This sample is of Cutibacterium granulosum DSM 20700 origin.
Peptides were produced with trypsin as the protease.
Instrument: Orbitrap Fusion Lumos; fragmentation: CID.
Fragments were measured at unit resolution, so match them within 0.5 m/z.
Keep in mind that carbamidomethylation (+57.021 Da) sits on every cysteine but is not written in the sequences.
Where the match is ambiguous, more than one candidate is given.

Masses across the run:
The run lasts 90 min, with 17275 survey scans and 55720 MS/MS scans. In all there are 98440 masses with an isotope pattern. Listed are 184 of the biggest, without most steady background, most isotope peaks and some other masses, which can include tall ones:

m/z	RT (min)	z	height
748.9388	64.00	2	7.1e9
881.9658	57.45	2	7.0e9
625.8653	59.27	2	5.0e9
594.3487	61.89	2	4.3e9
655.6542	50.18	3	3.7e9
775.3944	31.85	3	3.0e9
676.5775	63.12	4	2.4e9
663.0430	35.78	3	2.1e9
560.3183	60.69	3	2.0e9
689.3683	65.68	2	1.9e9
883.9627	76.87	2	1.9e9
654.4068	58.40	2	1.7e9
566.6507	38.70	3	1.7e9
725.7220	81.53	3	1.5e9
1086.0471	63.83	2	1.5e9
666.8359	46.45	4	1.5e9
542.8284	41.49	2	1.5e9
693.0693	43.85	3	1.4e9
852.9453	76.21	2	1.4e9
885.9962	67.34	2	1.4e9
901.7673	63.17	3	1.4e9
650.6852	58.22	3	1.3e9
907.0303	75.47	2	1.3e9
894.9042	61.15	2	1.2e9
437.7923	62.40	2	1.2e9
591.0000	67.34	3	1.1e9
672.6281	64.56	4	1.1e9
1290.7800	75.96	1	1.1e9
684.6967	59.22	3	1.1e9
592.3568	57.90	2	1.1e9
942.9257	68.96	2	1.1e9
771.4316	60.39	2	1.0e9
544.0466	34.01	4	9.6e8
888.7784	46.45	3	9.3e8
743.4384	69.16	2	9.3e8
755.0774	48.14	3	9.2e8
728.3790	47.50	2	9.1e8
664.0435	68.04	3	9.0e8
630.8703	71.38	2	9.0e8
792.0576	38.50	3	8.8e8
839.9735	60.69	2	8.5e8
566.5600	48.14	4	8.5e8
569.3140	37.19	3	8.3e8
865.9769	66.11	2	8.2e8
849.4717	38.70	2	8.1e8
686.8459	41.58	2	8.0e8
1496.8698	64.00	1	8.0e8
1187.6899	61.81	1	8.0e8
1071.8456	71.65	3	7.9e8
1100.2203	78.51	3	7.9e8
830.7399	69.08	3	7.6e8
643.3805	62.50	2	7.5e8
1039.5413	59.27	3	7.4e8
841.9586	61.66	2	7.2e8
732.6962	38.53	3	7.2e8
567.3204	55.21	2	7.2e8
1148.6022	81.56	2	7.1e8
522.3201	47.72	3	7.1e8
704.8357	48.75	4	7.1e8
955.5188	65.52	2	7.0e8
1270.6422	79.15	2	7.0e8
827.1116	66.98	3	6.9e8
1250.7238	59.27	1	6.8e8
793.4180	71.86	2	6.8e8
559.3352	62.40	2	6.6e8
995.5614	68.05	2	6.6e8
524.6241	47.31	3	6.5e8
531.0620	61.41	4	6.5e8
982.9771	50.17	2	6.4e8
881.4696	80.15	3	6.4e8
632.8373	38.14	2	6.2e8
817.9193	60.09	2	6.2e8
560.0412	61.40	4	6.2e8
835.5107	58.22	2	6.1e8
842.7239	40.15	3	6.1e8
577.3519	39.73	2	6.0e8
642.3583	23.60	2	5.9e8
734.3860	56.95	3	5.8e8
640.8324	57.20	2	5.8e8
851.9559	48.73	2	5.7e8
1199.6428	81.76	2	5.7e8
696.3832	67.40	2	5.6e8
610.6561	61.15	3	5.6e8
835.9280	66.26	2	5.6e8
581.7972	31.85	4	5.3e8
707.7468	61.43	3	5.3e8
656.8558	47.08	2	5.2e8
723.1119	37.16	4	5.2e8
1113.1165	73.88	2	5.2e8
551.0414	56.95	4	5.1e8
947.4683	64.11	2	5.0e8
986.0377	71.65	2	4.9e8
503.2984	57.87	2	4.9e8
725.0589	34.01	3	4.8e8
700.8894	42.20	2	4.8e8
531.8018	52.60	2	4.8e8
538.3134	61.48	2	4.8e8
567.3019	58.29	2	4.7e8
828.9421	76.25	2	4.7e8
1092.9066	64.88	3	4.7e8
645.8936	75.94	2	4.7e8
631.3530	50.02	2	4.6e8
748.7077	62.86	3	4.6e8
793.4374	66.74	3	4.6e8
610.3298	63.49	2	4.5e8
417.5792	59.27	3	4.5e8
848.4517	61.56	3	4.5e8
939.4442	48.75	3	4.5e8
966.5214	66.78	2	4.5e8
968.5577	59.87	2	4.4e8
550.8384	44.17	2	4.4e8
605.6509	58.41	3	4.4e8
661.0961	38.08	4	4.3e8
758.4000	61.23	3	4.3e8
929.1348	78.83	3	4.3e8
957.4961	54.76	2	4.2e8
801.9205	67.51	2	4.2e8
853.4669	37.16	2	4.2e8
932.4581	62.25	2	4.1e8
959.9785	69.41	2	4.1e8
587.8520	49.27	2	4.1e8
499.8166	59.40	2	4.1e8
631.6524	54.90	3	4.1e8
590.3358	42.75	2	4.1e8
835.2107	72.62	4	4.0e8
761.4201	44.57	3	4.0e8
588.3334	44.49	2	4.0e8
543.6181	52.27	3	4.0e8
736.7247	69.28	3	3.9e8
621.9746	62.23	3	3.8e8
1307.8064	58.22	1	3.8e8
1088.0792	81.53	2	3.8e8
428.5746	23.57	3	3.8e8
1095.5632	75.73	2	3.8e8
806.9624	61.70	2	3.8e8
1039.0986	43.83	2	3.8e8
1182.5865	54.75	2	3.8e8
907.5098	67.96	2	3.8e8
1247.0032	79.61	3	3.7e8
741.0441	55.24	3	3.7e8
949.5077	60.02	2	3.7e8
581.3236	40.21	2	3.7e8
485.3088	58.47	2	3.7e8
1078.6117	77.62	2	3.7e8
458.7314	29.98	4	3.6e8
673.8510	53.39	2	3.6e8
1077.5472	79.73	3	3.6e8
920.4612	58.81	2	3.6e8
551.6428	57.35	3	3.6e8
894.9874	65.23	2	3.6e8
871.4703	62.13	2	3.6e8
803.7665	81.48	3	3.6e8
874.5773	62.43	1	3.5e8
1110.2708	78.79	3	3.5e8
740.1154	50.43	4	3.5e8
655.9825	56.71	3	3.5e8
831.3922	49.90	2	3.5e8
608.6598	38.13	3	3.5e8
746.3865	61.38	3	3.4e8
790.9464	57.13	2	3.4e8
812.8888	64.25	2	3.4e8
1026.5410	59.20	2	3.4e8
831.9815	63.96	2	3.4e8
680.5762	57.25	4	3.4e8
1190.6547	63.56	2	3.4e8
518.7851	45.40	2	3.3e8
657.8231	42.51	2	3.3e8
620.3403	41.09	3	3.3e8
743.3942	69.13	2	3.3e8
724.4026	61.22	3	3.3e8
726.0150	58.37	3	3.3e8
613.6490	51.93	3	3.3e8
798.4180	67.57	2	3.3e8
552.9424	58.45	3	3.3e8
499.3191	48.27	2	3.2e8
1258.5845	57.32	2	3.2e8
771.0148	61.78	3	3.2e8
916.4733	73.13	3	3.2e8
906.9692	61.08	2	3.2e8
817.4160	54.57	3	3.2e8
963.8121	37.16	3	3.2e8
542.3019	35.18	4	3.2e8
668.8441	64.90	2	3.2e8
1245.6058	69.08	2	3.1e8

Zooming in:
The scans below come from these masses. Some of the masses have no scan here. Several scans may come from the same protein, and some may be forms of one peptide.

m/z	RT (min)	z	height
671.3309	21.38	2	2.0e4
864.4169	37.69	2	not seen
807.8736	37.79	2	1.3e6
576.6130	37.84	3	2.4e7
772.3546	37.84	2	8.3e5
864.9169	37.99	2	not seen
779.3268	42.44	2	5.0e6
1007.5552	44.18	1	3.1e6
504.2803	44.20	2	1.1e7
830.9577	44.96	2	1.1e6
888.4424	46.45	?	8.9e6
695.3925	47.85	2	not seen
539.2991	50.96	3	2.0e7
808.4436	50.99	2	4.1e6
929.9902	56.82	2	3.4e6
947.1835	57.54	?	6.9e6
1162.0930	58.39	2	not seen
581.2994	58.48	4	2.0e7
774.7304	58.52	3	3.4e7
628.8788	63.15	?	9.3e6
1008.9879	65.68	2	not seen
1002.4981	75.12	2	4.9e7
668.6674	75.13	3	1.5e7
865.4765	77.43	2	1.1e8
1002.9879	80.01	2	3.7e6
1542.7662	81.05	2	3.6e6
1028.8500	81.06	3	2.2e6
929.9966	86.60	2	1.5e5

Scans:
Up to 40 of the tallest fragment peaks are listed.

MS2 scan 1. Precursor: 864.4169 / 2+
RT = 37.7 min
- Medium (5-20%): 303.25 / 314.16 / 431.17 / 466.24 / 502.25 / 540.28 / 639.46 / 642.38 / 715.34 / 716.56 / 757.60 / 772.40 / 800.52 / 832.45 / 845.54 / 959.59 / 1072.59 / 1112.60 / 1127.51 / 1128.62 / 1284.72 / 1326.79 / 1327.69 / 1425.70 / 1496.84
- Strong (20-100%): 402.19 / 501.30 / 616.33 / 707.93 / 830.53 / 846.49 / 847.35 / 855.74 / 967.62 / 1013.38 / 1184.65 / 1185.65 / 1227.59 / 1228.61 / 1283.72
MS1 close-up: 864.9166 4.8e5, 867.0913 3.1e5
Matches:
1. IAEMVGCHDVDVVAGR, 0.99
Peak annotations: y11 1184.65, y5 501.30, y8 830.53, y9 967.62, b11 1227.59, y6 616.33, y11 isotope 1185.65, y13^2+ 707.93, precursor-H2O^2+ 855.74, y4 402.19, b11 isotope 1228.61, y12 1283.72, b9 1013.38, b10 1112.60, y3 303.25, b13 1425.70, b3 314.16, y7 715.34, y12^2+ 642.38, b14 1496.84, y12 isotope 1284.72, b12 1326.79, y5 isotope 502.25, y14^2+ 772.40, b12 isotope 1327.69, y10 1127.51

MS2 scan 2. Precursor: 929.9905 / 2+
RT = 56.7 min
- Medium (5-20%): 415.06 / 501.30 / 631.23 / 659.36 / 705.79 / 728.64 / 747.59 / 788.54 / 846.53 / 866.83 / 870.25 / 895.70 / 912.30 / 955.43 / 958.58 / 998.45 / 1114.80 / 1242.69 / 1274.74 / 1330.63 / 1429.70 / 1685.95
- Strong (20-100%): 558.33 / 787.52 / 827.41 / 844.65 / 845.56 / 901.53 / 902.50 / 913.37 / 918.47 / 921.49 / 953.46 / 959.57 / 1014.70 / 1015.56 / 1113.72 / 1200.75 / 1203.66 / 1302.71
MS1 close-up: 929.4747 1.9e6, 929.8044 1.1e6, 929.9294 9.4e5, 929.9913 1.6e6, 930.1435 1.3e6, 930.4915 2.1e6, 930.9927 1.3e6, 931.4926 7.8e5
Matches:
1. TMEADVVVIGGGATGAGVVR, 0.90
Peak annotations: y11 901.53, y10 844.65, b10 1015.56, y11 isotope 902.50, y13 1113.72, y6 558.33, y9 787.52, y12 1014.70, b13 1200.75, b8-H2O or y10-NH3 827.41, b16 1429.70, y9 isotope 788.54, b9 958.58, y5 501.30, b4-H2O 415.06, y13 isotope 1114.80, y7 659.36

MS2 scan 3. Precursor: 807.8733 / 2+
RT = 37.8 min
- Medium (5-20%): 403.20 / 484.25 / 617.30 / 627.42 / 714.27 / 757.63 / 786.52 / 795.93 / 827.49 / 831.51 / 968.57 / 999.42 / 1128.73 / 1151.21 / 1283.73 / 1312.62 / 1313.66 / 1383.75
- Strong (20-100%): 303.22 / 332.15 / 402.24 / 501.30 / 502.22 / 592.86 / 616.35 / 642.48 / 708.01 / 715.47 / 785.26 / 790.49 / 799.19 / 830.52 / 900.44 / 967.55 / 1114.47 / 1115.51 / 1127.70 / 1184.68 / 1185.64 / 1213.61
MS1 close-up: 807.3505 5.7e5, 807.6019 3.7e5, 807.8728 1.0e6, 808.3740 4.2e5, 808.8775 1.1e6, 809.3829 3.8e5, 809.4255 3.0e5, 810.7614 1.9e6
Against scan 1, the neutral mass is about 113.09 Da lighter. The peaks in common include that scan's y7, y8, y9, y10, y11, y12, y12^2+ and y13^2+. Shifted by that mass: scan 1's b9 to 900.44 (b8 here), b10 to 999.42 (b9 here), b11 to 1114.47 (b10 here), b12 to 1213.61 (b11 here), b13 to 1312.62 (b12 here).
Matches:
1. AEMVGCHDVDVVAGR, 0.99
Peak annotations: y11 1184.68, y5 501.30, y8 830.52, y7 715.47, y9 967.55, b10 1114.47, y11 isotope 1185.64, y13^2+ 708.01, precursor-H2O^2+ 799.19, y12^2+ 642.48, y11^2+ 592.86, b7 785.26, y4 402.24, b8 900.44, y6 616.35, b11 1213.61, y3 303.22, y10 1127.70, b10 isotope 1115.51, b3 332.15, y5 isotope 502.22, y9 isotope 968.57, b12 1312.62, b9 999.42, b13 1383.75, b12 isotope 1313.66, y9^2+ or y5-NH3 484.25, y8 isotope 831.51, y12 1283.73, y10 isotope 1128.73, y6 isotope 617.30

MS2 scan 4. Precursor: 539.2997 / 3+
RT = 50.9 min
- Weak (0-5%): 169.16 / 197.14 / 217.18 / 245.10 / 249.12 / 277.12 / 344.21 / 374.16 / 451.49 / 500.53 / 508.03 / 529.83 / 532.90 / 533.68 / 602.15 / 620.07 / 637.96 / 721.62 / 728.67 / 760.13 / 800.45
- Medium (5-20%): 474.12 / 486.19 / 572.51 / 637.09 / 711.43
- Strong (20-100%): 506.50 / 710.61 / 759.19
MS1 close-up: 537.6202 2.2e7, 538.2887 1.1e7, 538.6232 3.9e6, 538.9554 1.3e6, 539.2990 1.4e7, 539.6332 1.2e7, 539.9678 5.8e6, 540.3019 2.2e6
Matches:
1. VPFEEITVGEALRR, 0.99
Peak annotations: y13^3+ 506.50, y12^2+ 710.61, y13^2+ 759.19, y11^2+ 637.09, y10^2+ 572.51, y12^3+ 474.12, y9^2+ 508.03, b2 197.14, a2 169.16, y8^2+ 451.49, y7 800.45

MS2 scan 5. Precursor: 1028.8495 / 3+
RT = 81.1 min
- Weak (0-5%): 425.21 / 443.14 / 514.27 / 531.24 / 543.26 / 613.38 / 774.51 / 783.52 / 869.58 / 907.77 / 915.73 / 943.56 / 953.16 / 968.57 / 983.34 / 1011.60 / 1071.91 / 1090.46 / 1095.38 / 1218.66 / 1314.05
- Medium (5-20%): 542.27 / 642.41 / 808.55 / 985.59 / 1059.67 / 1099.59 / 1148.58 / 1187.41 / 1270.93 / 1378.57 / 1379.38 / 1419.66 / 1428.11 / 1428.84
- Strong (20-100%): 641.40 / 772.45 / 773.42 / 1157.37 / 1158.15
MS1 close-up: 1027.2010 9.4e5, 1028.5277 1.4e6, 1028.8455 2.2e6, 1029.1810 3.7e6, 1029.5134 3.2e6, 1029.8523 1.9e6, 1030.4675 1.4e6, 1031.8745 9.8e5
Matches:
1. QTALDDWIFQGTFDVEHLPVPESEVVL, 0.90
Peak annotations: b20^2+ 1157.37, y7 772.45, y7 isotope 773.42, b25^2+ or y25^2+ 1428.11, b24^2+ 1378.57, b8 943.56, b9 1090.46, y19^2+ 1071.91, b15^2+ 869.58, y9 968.57

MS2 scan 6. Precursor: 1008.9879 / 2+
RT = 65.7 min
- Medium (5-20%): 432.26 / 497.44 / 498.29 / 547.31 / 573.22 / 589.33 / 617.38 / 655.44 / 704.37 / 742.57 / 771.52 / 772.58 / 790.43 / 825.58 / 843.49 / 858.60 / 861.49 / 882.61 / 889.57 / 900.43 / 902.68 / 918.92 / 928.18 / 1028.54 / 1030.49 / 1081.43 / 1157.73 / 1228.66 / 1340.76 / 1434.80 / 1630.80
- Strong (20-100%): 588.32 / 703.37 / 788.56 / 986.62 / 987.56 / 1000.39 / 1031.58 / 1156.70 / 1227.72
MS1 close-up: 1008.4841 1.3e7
Matches:
1. NIVDVMVEQLGDDRPCR as its M+1 isotope, 0.90
Peak annotations: y5 703.37, y4 588.32, y4 isotope 589.33, y3 432.26, b6-NH3 655.44, b8-H2O 882.61, y5 isotope 704.37, b7 771.52, b8 900.43, b9 1028.54

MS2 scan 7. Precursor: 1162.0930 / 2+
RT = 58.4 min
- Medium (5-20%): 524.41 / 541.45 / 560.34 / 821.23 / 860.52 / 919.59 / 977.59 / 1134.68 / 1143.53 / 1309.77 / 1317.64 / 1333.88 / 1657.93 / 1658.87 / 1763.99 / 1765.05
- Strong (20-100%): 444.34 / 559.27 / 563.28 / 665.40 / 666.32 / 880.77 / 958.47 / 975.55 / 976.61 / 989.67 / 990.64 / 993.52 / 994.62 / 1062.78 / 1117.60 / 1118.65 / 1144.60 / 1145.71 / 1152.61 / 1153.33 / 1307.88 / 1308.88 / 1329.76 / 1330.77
Matches:
1. KAFTDLLAEQPDATFDDLRR as its M+1 isotope, 0.85
Peak annotations: y8 993.52, b12 1329.76, b12 isotope 1330.77, b10 1117.60, y15^2+ 880.77, y8-H2O 975.55, y4 559.27, y3 444.34, b10 isotope 1118.65, b12^2+ 665.40, b9 989.67, y8 isotope 994.62, precursor-H2O^2+ 1152.61, b5 563.28, b16 isotope 1765.05, y4 isotope 560.34, b16 1763.99, b8 860.52

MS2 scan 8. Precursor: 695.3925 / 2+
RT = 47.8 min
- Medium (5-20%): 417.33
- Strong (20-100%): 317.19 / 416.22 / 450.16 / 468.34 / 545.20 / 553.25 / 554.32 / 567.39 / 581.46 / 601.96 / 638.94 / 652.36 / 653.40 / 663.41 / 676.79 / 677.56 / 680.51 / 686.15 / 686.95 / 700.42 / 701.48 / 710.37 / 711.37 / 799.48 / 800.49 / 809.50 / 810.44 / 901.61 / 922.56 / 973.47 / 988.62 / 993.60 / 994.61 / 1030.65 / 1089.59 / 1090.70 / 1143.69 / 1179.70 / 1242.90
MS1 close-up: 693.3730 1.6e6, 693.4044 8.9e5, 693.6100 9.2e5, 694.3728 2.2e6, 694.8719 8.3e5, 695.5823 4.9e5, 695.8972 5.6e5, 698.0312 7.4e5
Matches:
1. IPSVAIVGYTNAGK, 0.99
Peak annotations: y7 710.37, y8 809.50, precursor-H2O^2+ 686.15, y6 653.40, b7 680.51, y10 993.60, b5 468.34, b6 581.46, y13^2+ 638.94, y9 922.56, y7 isotope 711.37, y10 isotope 994.61, y8 isotope 810.44, y12 1179.70

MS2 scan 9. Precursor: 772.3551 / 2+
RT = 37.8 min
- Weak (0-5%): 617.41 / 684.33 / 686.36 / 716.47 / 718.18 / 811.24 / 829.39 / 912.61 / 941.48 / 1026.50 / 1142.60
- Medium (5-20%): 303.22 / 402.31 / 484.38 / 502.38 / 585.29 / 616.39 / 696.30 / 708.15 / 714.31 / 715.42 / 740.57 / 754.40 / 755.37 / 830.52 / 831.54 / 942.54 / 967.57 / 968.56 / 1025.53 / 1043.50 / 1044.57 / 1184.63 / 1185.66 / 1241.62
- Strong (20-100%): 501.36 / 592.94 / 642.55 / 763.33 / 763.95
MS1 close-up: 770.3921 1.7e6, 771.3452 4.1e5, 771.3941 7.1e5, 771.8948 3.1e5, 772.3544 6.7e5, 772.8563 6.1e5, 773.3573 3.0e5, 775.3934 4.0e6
Relative to scan 3, the neutral mass is about 71.04 Da lighter. The peaks in common include that scan's y6, y7, y8, y9, y11, y11^2+, y12^2+ and y13^2+. Moved by the same mass: scan 3's b7 to 714.31 (b6 here), b8 to 829.39 (b7 here), b10 to 1043.50 (b9 here), b11 to 1142.60 (b10 here), b12 to 1241.62 (b11 here).
Matches:
1. EMVGCHDVDVVAGR, 0.99
Peak annotations: precursor-H2O^2+ 763.33, y5 501.36, y12^2+ 642.55, y11^2+ 592.94, y9 967.57, y8 830.52, y6 616.39, b9 1043.50, y7 715.42, y13^2+ 708.15, b9-H2O 1025.53, y4 402.31, y11 1184.63, y3 303.22, b9 isotope 1044.57, y5 isotope 502.38, y8 isotope 831.54, b6-H2O 696.30, y11 isotope 1185.66, y9 isotope 968.56, b6 714.31, b11 1241.62, y7 isotope 716.47, b10 1142.60, y6 isotope 617.41, a6 686.36, b7-H2O 811.24, b9-H2O isotope 1026.50, b7 829.39

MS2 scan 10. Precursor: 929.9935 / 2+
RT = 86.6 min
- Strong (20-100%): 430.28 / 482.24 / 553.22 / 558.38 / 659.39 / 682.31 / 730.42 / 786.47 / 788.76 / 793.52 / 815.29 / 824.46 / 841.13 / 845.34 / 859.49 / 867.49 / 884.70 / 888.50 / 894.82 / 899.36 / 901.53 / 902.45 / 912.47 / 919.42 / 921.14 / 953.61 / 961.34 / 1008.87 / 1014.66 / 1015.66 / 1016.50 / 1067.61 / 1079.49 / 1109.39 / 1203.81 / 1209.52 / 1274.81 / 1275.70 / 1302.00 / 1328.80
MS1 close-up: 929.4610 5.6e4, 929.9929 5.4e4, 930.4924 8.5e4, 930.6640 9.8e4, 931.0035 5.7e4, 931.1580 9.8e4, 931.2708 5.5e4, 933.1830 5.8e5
Same precursor as scan 2, but 30 min later. Recurring here: that scan's y6, y7, y11 and y12.
Matches:
1. TMEADVVVIGGGATGAGVVR, 0.90
Peak annotations: precursor-H2O^2+ 921.14, y11 901.53, y6 558.38, y12 1014.66, b8 845.34, y8 730.42, y11 isotope 902.45, y7 659.39, y4 430.28, y12 isotope 1015.66

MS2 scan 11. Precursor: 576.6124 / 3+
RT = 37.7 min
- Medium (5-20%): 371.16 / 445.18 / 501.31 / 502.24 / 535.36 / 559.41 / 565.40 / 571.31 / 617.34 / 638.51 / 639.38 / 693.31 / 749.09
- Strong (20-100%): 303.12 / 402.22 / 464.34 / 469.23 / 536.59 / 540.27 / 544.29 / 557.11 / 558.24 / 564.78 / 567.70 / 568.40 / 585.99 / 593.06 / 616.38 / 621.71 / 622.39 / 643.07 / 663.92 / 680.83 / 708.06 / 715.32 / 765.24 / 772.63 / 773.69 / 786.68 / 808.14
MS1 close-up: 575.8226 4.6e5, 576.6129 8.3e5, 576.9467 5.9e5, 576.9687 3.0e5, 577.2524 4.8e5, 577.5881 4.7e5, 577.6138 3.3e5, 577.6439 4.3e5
The same neutral mass as scan 1, in a different charge state and at about the same time. Shared peaks include that scan's y3, y4, y5, y6, y7, y13^2+ and y14^2+.
Matches:
1. IAEMVGCHDVDVVAGR, 0.99
Peak annotations: y14^2+ 772.63, y11^2+ 593.06, b10^2+ 557.11, b5 544.29, y15^2+ 808.14, y6 616.38, y7 715.32, y13^2+ 708.06, y4 402.22, b12^2+ 663.92, y3 303.12, y5 501.31, b14^2+ 749.09, y6 isotope 617.34, b4 445.18

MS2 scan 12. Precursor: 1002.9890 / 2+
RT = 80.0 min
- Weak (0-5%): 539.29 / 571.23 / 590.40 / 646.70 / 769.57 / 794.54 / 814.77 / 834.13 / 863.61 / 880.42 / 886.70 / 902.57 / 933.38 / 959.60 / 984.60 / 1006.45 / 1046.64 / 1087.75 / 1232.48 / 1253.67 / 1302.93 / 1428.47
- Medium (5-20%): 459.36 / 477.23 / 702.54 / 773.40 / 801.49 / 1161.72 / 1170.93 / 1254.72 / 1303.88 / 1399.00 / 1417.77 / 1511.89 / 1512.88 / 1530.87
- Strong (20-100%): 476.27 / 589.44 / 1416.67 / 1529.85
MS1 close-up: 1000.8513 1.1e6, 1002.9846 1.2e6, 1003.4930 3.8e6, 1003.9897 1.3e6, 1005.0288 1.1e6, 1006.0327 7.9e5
Matches:
1. N(+0.98)EVQQMLDSGEALIPGFR, 0.45
2. NEVQQ(+0.98)MLDSGEALIPGFR, 0.20
3. NEVQ(+0.98)QMLDSGEALIPGFR, 0.15
Peak annotations (top candidate): y4 476.27, b14 1529.85, y5 589.44, b13 1416.67, b14 isotope 1530.87, y11 1161.72, b14-H2O 1511.89, b13 isotope 1417.77, y4-NH3 459.36, y4 isotope 477.23, y6 702.54, y8 902.57, y5 isotope 590.40, b11 1232.48

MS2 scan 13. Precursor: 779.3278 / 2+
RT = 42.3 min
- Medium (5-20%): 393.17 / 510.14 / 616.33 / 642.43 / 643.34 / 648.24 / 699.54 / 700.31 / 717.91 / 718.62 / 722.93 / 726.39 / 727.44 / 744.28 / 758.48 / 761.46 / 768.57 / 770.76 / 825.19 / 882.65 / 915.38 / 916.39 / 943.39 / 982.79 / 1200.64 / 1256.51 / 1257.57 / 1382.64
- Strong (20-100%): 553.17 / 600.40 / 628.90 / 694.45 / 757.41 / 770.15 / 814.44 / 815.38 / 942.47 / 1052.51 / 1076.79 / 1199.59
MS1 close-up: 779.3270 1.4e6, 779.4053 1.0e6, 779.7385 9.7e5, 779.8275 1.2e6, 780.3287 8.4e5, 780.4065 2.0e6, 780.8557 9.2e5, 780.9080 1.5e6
Matches:
1. LGMGPCQGGFCSMR, 0.99
Peak annotations: y7 814.44, y11^2+ 628.90, y12^2+ 694.45, y4 553.17, y10^2+ 600.40, y10 1199.59, y6 757.41, y8 942.47, y7 isotope 815.38, b7 744.28, y3 393.17, y8 isotope 943.39, b7-NH3 727.44, y13^2+ 722.93, y11 1256.51, y5 700.31, y6 isotope 758.48, b7-H2O 726.39, y10 isotope 1200.64, b6 616.33

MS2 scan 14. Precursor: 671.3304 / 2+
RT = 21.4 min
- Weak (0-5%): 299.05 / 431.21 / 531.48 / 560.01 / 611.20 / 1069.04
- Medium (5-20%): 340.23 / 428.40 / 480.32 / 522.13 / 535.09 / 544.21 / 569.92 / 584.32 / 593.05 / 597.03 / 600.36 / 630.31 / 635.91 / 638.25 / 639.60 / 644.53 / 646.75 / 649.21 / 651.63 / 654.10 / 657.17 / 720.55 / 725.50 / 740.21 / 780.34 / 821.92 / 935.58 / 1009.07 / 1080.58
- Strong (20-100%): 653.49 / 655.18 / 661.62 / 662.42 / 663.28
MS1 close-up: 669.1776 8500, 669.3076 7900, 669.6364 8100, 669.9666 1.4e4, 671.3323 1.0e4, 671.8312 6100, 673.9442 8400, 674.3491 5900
Matches: unidentified

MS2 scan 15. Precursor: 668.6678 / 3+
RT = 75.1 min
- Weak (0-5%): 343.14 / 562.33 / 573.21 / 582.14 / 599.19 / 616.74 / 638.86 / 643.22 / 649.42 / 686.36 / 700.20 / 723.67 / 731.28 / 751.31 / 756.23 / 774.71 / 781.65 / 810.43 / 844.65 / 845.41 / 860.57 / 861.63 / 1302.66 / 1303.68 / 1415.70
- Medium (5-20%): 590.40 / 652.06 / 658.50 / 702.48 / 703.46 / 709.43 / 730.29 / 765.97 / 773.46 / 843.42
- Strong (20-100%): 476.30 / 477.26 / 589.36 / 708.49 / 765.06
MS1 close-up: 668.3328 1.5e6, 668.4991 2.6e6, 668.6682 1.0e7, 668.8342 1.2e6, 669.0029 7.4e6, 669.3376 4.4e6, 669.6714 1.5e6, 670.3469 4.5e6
Matches:
1. NEVQQMLDSGEALIPGFR, 0.90
Peak annotations: y4 476.30, b14^2+ 765.06, b13^2+ 708.49, y5 589.36, y4 isotope 477.26, b12^2+ 652.06, y6 702.48, y5 isotope 590.40, b6 730.29, y7 773.46, b7 843.42, b12 1302.66, b5 599.19, b3 343.14, b13 1415.70, b12 isotope 1303.68, b6 isotope 731.28

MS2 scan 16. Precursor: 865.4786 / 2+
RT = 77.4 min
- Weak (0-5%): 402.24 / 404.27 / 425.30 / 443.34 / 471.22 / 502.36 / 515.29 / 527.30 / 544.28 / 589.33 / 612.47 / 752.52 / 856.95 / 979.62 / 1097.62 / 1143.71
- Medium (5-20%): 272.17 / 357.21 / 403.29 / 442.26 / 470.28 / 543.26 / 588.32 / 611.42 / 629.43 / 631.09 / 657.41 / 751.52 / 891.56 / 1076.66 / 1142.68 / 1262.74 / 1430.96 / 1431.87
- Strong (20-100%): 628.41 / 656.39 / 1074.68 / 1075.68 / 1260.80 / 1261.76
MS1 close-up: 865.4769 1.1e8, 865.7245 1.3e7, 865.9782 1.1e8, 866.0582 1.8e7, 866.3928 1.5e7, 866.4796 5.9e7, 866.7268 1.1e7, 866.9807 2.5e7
Matches:
1. WIGLWPILYGEQVR, 0.99
Peak annotations: y9 1074.68, y9 isotope 1075.68, b5 656.39, y10 1260.80, y10 isotope 1261.76, a5 628.41, y5 588.32, b5 isotope 657.41, b4 470.28, y6 751.52, b3 357.21, a4 442.26, y12 1430.96, a2 272.17, y12 isotope 1431.87, y10^2+ 631.09, b9 1142.68, b8 979.62, b9 isotope 1143.71, y6 isotope 752.52, y3 402.24, y5 isotope 589.33, b4 isotope 471.22

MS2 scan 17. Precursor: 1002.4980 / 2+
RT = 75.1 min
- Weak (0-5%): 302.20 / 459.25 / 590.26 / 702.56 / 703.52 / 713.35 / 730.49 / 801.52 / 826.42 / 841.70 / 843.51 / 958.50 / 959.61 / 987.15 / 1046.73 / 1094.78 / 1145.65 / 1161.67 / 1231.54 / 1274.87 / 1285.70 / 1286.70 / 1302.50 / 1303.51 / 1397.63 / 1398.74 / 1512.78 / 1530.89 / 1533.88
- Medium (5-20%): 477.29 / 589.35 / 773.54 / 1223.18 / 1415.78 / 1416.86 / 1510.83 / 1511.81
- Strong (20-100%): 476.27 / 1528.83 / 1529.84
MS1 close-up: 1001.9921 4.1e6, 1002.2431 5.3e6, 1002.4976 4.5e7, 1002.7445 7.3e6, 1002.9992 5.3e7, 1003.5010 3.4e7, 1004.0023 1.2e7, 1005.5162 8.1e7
Same neutral mass as scan 15, in a different charge state and at about the same time. Recurring here: that scan's b6, b7, b12, b13, y4, y5, y6 and y7.
Matches:
1. NEVQQMLDSGEALIPGFR, 0.99
Peak annotations: y4 476.27, b14 1528.83, b14 isotope 1529.84, y5 589.35, b13 1415.78, y4 isotope 477.29, b14-NH3 1511.81, b13 isotope 1416.86, b14-H2O 1510.83, y7 773.54, y5 isotope 590.26, y10 1046.73, y9 959.61, y11 1161.67, y6 702.56, b11 1231.54, b14-NH3 isotope 1512.78, b8 958.50, y4-NH3 459.25, y12 1274.87, b7-NH3 826.42, b12 1302.50, b6-NH3 713.35, b6 730.49, b13-NH3 1398.74, b7 843.51, b12-NH3 1285.70, b12-NH3 isotope 1286.70, b12 isotope 1303.51, b13-H2O 1397.63, y14 1533.88

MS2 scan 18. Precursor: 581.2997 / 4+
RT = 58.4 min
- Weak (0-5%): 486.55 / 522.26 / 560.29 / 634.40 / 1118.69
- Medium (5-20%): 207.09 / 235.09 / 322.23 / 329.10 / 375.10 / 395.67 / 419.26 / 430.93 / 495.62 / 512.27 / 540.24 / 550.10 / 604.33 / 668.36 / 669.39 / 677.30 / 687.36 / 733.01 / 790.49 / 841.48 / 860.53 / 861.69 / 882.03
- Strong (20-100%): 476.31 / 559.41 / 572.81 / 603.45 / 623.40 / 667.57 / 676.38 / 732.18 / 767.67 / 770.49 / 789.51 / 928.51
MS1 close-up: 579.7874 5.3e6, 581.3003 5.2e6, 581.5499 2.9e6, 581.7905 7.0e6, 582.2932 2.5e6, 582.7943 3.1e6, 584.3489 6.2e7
Matches:
1. KAFTDLLAEQPDATFDDLRR, 0.90
Peak annotations: y10^2+ 603.45, y13^2+ 767.67, b7 789.51, b6 676.38, y12^2+ or y19^3+ 732.18, y11^2+ 667.57, y4 559.41, b9^2+ 495.62, b8 860.53, b6 isotope 677.30, b7 isotope 790.49, b8 isotope 861.69, b8^2+ 430.93, y13^3+ 512.27, y4 isotope 560.29

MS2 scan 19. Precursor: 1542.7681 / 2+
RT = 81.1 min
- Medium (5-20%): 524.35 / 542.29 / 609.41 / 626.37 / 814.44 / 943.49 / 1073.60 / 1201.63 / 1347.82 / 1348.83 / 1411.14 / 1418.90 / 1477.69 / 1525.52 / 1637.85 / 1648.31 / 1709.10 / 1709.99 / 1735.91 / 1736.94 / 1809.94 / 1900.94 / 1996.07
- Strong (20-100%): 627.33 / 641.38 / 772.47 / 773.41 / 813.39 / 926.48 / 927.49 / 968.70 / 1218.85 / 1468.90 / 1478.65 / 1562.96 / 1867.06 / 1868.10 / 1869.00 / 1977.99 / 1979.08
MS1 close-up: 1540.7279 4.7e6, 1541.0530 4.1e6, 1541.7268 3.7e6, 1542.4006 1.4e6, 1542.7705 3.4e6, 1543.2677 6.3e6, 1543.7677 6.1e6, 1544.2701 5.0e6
The same neutral mass as scan 5, at another charge and at about the same time. Recurring here: that scan's b8, y7 and y9.
Matches:
1. QTALDDWIFQGTFDVEHLPVPESEVVL, 0.90
Peak annotations: y7 772.47, y17 isotope 1868.10, y17 1867.06, b7-NH3 813.39, y11 1218.85, b6-NH3 627.33, b8-NH3 926.48, y7 isotope 773.41, y9 968.70, b8-NH3 isotope 927.49, a15 1709.99, b6-H2O 626.37, a12 1348.83, b7-NH3 isotope 814.44, y12 1347.82, b10-NH3 1201.63, y16 1809.94, y15 1709.10, b9-NH3 1073.60, b8 943.49

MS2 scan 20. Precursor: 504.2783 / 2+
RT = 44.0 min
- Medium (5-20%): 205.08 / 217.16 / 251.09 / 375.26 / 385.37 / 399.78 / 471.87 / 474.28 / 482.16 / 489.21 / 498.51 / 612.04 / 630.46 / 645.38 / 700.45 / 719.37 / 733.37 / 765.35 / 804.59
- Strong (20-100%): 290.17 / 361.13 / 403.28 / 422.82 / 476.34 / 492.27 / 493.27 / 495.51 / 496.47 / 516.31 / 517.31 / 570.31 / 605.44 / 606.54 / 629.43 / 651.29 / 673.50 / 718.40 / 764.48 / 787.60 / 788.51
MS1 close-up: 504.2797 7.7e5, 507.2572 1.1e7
Matches:
1. GYSAILLDR, 0.99
Peak annotations: precursor-H2O^2+ 495.51, y4 516.31, b5 492.27, y3 403.28, b6 605.44, y2 290.17, y5 629.43, b7 718.40, y4 isotope 517.31, b4-H2O 361.13, y7 787.60, y5 isotope 630.46, y6 or b7-H2O 700.45, b7 isotope 719.37, b5-H2O 474.28

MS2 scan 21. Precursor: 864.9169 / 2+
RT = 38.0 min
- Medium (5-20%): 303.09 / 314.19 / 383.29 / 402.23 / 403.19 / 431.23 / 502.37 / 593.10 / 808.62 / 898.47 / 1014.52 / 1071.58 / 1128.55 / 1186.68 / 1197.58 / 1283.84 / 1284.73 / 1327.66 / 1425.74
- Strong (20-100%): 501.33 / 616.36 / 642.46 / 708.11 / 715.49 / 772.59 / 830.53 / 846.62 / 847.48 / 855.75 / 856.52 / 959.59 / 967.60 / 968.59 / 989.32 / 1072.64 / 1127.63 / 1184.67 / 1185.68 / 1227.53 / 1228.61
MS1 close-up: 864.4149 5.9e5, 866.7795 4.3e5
Matches:
1. IAEMVGCHDVDVVAGR as its M+1 isotope, 0.99
Peak annotations: y11 1184.67, y11 isotope 1185.68, y5 501.33, precursor-H2O^2+ 855.75, y9 967.60, y13^2+ 708.11, y8 830.53, b11 1227.53, y6 616.36, y7 715.49, y12^2+ 642.46, y10 1127.63, y14^2+ 772.59, y9 isotope 968.59, y4 402.23, y12 1283.84, y10 isotope 1128.55, y12 isotope 1284.73, y11^2+ 593.10, y5 isotope 502.37, b3 314.19, b8 898.47, y3 303.09, b13 1425.74

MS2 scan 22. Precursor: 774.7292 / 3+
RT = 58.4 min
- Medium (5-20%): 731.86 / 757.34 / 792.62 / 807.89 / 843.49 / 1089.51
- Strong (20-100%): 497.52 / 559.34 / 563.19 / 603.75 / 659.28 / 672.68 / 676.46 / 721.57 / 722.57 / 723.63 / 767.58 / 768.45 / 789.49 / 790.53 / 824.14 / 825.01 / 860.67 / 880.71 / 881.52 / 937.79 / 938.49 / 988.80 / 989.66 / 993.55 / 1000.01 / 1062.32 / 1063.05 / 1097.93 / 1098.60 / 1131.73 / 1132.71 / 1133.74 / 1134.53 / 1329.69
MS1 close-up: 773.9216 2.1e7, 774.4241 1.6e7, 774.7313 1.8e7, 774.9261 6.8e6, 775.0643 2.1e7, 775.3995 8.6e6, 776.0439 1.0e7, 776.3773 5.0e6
The same neutral mass as scan 18, at another charge and at about the same time. Recurring here: scan 18's b6, b7, b8, y10^2+ and y13^2+.
Matches:
1. KAFTDLLAEQPDATFDDLRR, 0.99
Peak annotations: y19^2+ 1097.93, y14^2+ 824.14, y18^2+ 1062.32, y8^2+ 497.52, y15^2+ 880.71, b9 989.66, y17^2+ 988.80, b5 563.19, y13^2+ 767.58, y10^2+ 603.75, y4 or b10^2+ 559.34, b7 789.49, y16^2+ 937.79, b12 1329.69, b6 676.46, b8 860.67, y8 993.55, y12^2+ 731.86, b8-NH3 843.49

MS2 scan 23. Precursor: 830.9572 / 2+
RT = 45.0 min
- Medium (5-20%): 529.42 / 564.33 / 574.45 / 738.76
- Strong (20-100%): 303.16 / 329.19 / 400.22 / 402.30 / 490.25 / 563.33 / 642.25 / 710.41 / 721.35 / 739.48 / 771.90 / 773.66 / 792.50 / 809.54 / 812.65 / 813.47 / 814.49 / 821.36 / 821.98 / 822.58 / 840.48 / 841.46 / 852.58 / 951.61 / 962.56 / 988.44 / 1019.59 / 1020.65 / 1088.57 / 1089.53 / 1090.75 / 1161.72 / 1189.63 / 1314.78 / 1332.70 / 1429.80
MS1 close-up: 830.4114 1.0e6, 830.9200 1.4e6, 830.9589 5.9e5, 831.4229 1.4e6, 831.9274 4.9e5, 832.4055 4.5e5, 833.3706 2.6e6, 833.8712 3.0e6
Against scan 8, this peptide measures about 271.13 Da heavier. Shared peaks include scan 8's y7 and y8. Moved by the same mass: scan 8's b5 to 739.48 (b7 here), b6 to 852.58 (b8 here), b7 to 951.61 (b9 here).
Matches:
1. DRIPSVAIVGYTNAGK, 0.90
Peak annotations: b9 951.61, precursor-H2O^2+ 821.98, y7 710.41, b8 852.58, y15^2+ 773.66, y8 809.54, b7 739.48, y5 490.25, a14 1429.80

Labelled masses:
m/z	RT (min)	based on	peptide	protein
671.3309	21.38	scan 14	unassigned	-
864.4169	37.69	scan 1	IAEMVGCHDVDVVAGR	Glycerol-3-phosphate dehydrogenase (A0A9X5LQY4)
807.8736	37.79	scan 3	AEMVGCHDVDVVAGR	Glycerol-3-phosphate dehydrogenase (A0A9X5LQY4)
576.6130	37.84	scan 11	IAEMVGCHDVDVVAGR	Glycerol-3-phosphate dehydrogenase (A0A9X5LQY4)
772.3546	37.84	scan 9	EMVGCHDVDVVAGR	Glycerol-3-phosphate dehydrogenase (A0A9X5LQY4)
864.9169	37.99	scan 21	IAEMVGCHDVDVVAGR as its M+1 isotope	Glycerol-3-phosphate dehydrogenase (A0A9X5LQY4)
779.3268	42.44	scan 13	LGMGPCQGGFCSMR	Glycerol-3-phosphate dehydrogenase (A0A9X5LQY4)
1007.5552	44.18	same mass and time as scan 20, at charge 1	GYSAILLDR	Glycerol-3-phosphate dehydrogenase (A0A9X5LQY4)
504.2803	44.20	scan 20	GYSAILLDR	Glycerol-3-phosphate dehydrogenase (A0A9X5LQY4)
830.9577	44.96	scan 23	DRIPSVAIVGYTNAGK	hflX
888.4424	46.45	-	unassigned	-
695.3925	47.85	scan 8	IPSVAIVGYTNAGK	hflX
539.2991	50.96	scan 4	VPFEEITVGEALRR	Glycerol-3-phosphate dehydrogenase (A0A9X5LQY4)
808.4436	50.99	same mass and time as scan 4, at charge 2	VPFEEITVGEALRR	Glycerol-3-phosphate dehydrogenase (A0A9X5LQY4)
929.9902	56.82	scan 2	TMEADVVVIGGGATGAGVVR	Glycerol-3-phosphate dehydrogenase (A0A9X5LQY4)
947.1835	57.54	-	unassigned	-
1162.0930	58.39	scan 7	KAFTDLLAEQPDATFDDLRR as its M+1 isotope	Glycerol-3-phosphate dehydrogenase (A0A9X5LQY4)
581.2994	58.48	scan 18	KAFTDLLAEQPDATFDDLRR	Glycerol-3-phosphate dehydrogenase (A0A9X5LQY4)
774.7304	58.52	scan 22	KAFTDLLAEQPDATFDDLRR	Glycerol-3-phosphate dehydrogenase (A0A9X5LQY4)
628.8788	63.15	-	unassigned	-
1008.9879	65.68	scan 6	NIVDVMVEQLGDDRPCR as its M+1 isotope	Glycerol-3-phosphate dehydrogenase (A0A9X5LQY4)
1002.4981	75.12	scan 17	NEVQQMLDSGEALIPGFR	Glycerol-3-phosphate dehydrogenase (A0A9X5LQY4)
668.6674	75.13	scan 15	NEVQQMLDSGEALIPGFR	Glycerol-3-phosphate dehydrogenase (A0A9X5LQY4)
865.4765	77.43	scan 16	WIGLWPILYGEQVR	Glycerol-3-phosphate dehydrogenase (A0A9X5LQY4)
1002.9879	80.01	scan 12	N(+0.98)EVQQMLDSGEALIPGFR (site uncertain)	Glycerol-3-phosphate dehydrogenase (A0A9X5LQY4)
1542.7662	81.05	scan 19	QTALDDWIFQGTFDVEHLPVPESEVVL	Glycerol-3-phosphate dehydrogenase (A0A9X5LQY4)
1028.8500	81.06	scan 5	QTALDDWIFQGTFDVEHLPVPESEVVL	Glycerol-3-phosphate dehydrogenase (A0A9X5LQY4)
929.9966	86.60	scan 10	TMEADVVVIGGGATGAGVVR	Glycerol-3-phosphate dehydrogenase (A0A9X5LQY4)

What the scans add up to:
- Scans 1, 2, 3, 4, 5, 6, 7, 9, 10, 11, 12, 13, 15, 16, 17, 18, 19, 20, 21 and 22: 12 peptides of Glycerol-3-phosphate dehydrogenase (L860_14495, A0A9X5LQY4). These scans cover residues 3-22, 28-36, 113-126, 213-228, 282-299, 362-378, 440-459, 463-476 and 504-544 of its 544 residues.
- Scans 8 and 23: 2 peptides of GTPase HflX (hflX, U1GJQ2). These scans cover residues 256-271 of its 485 residues.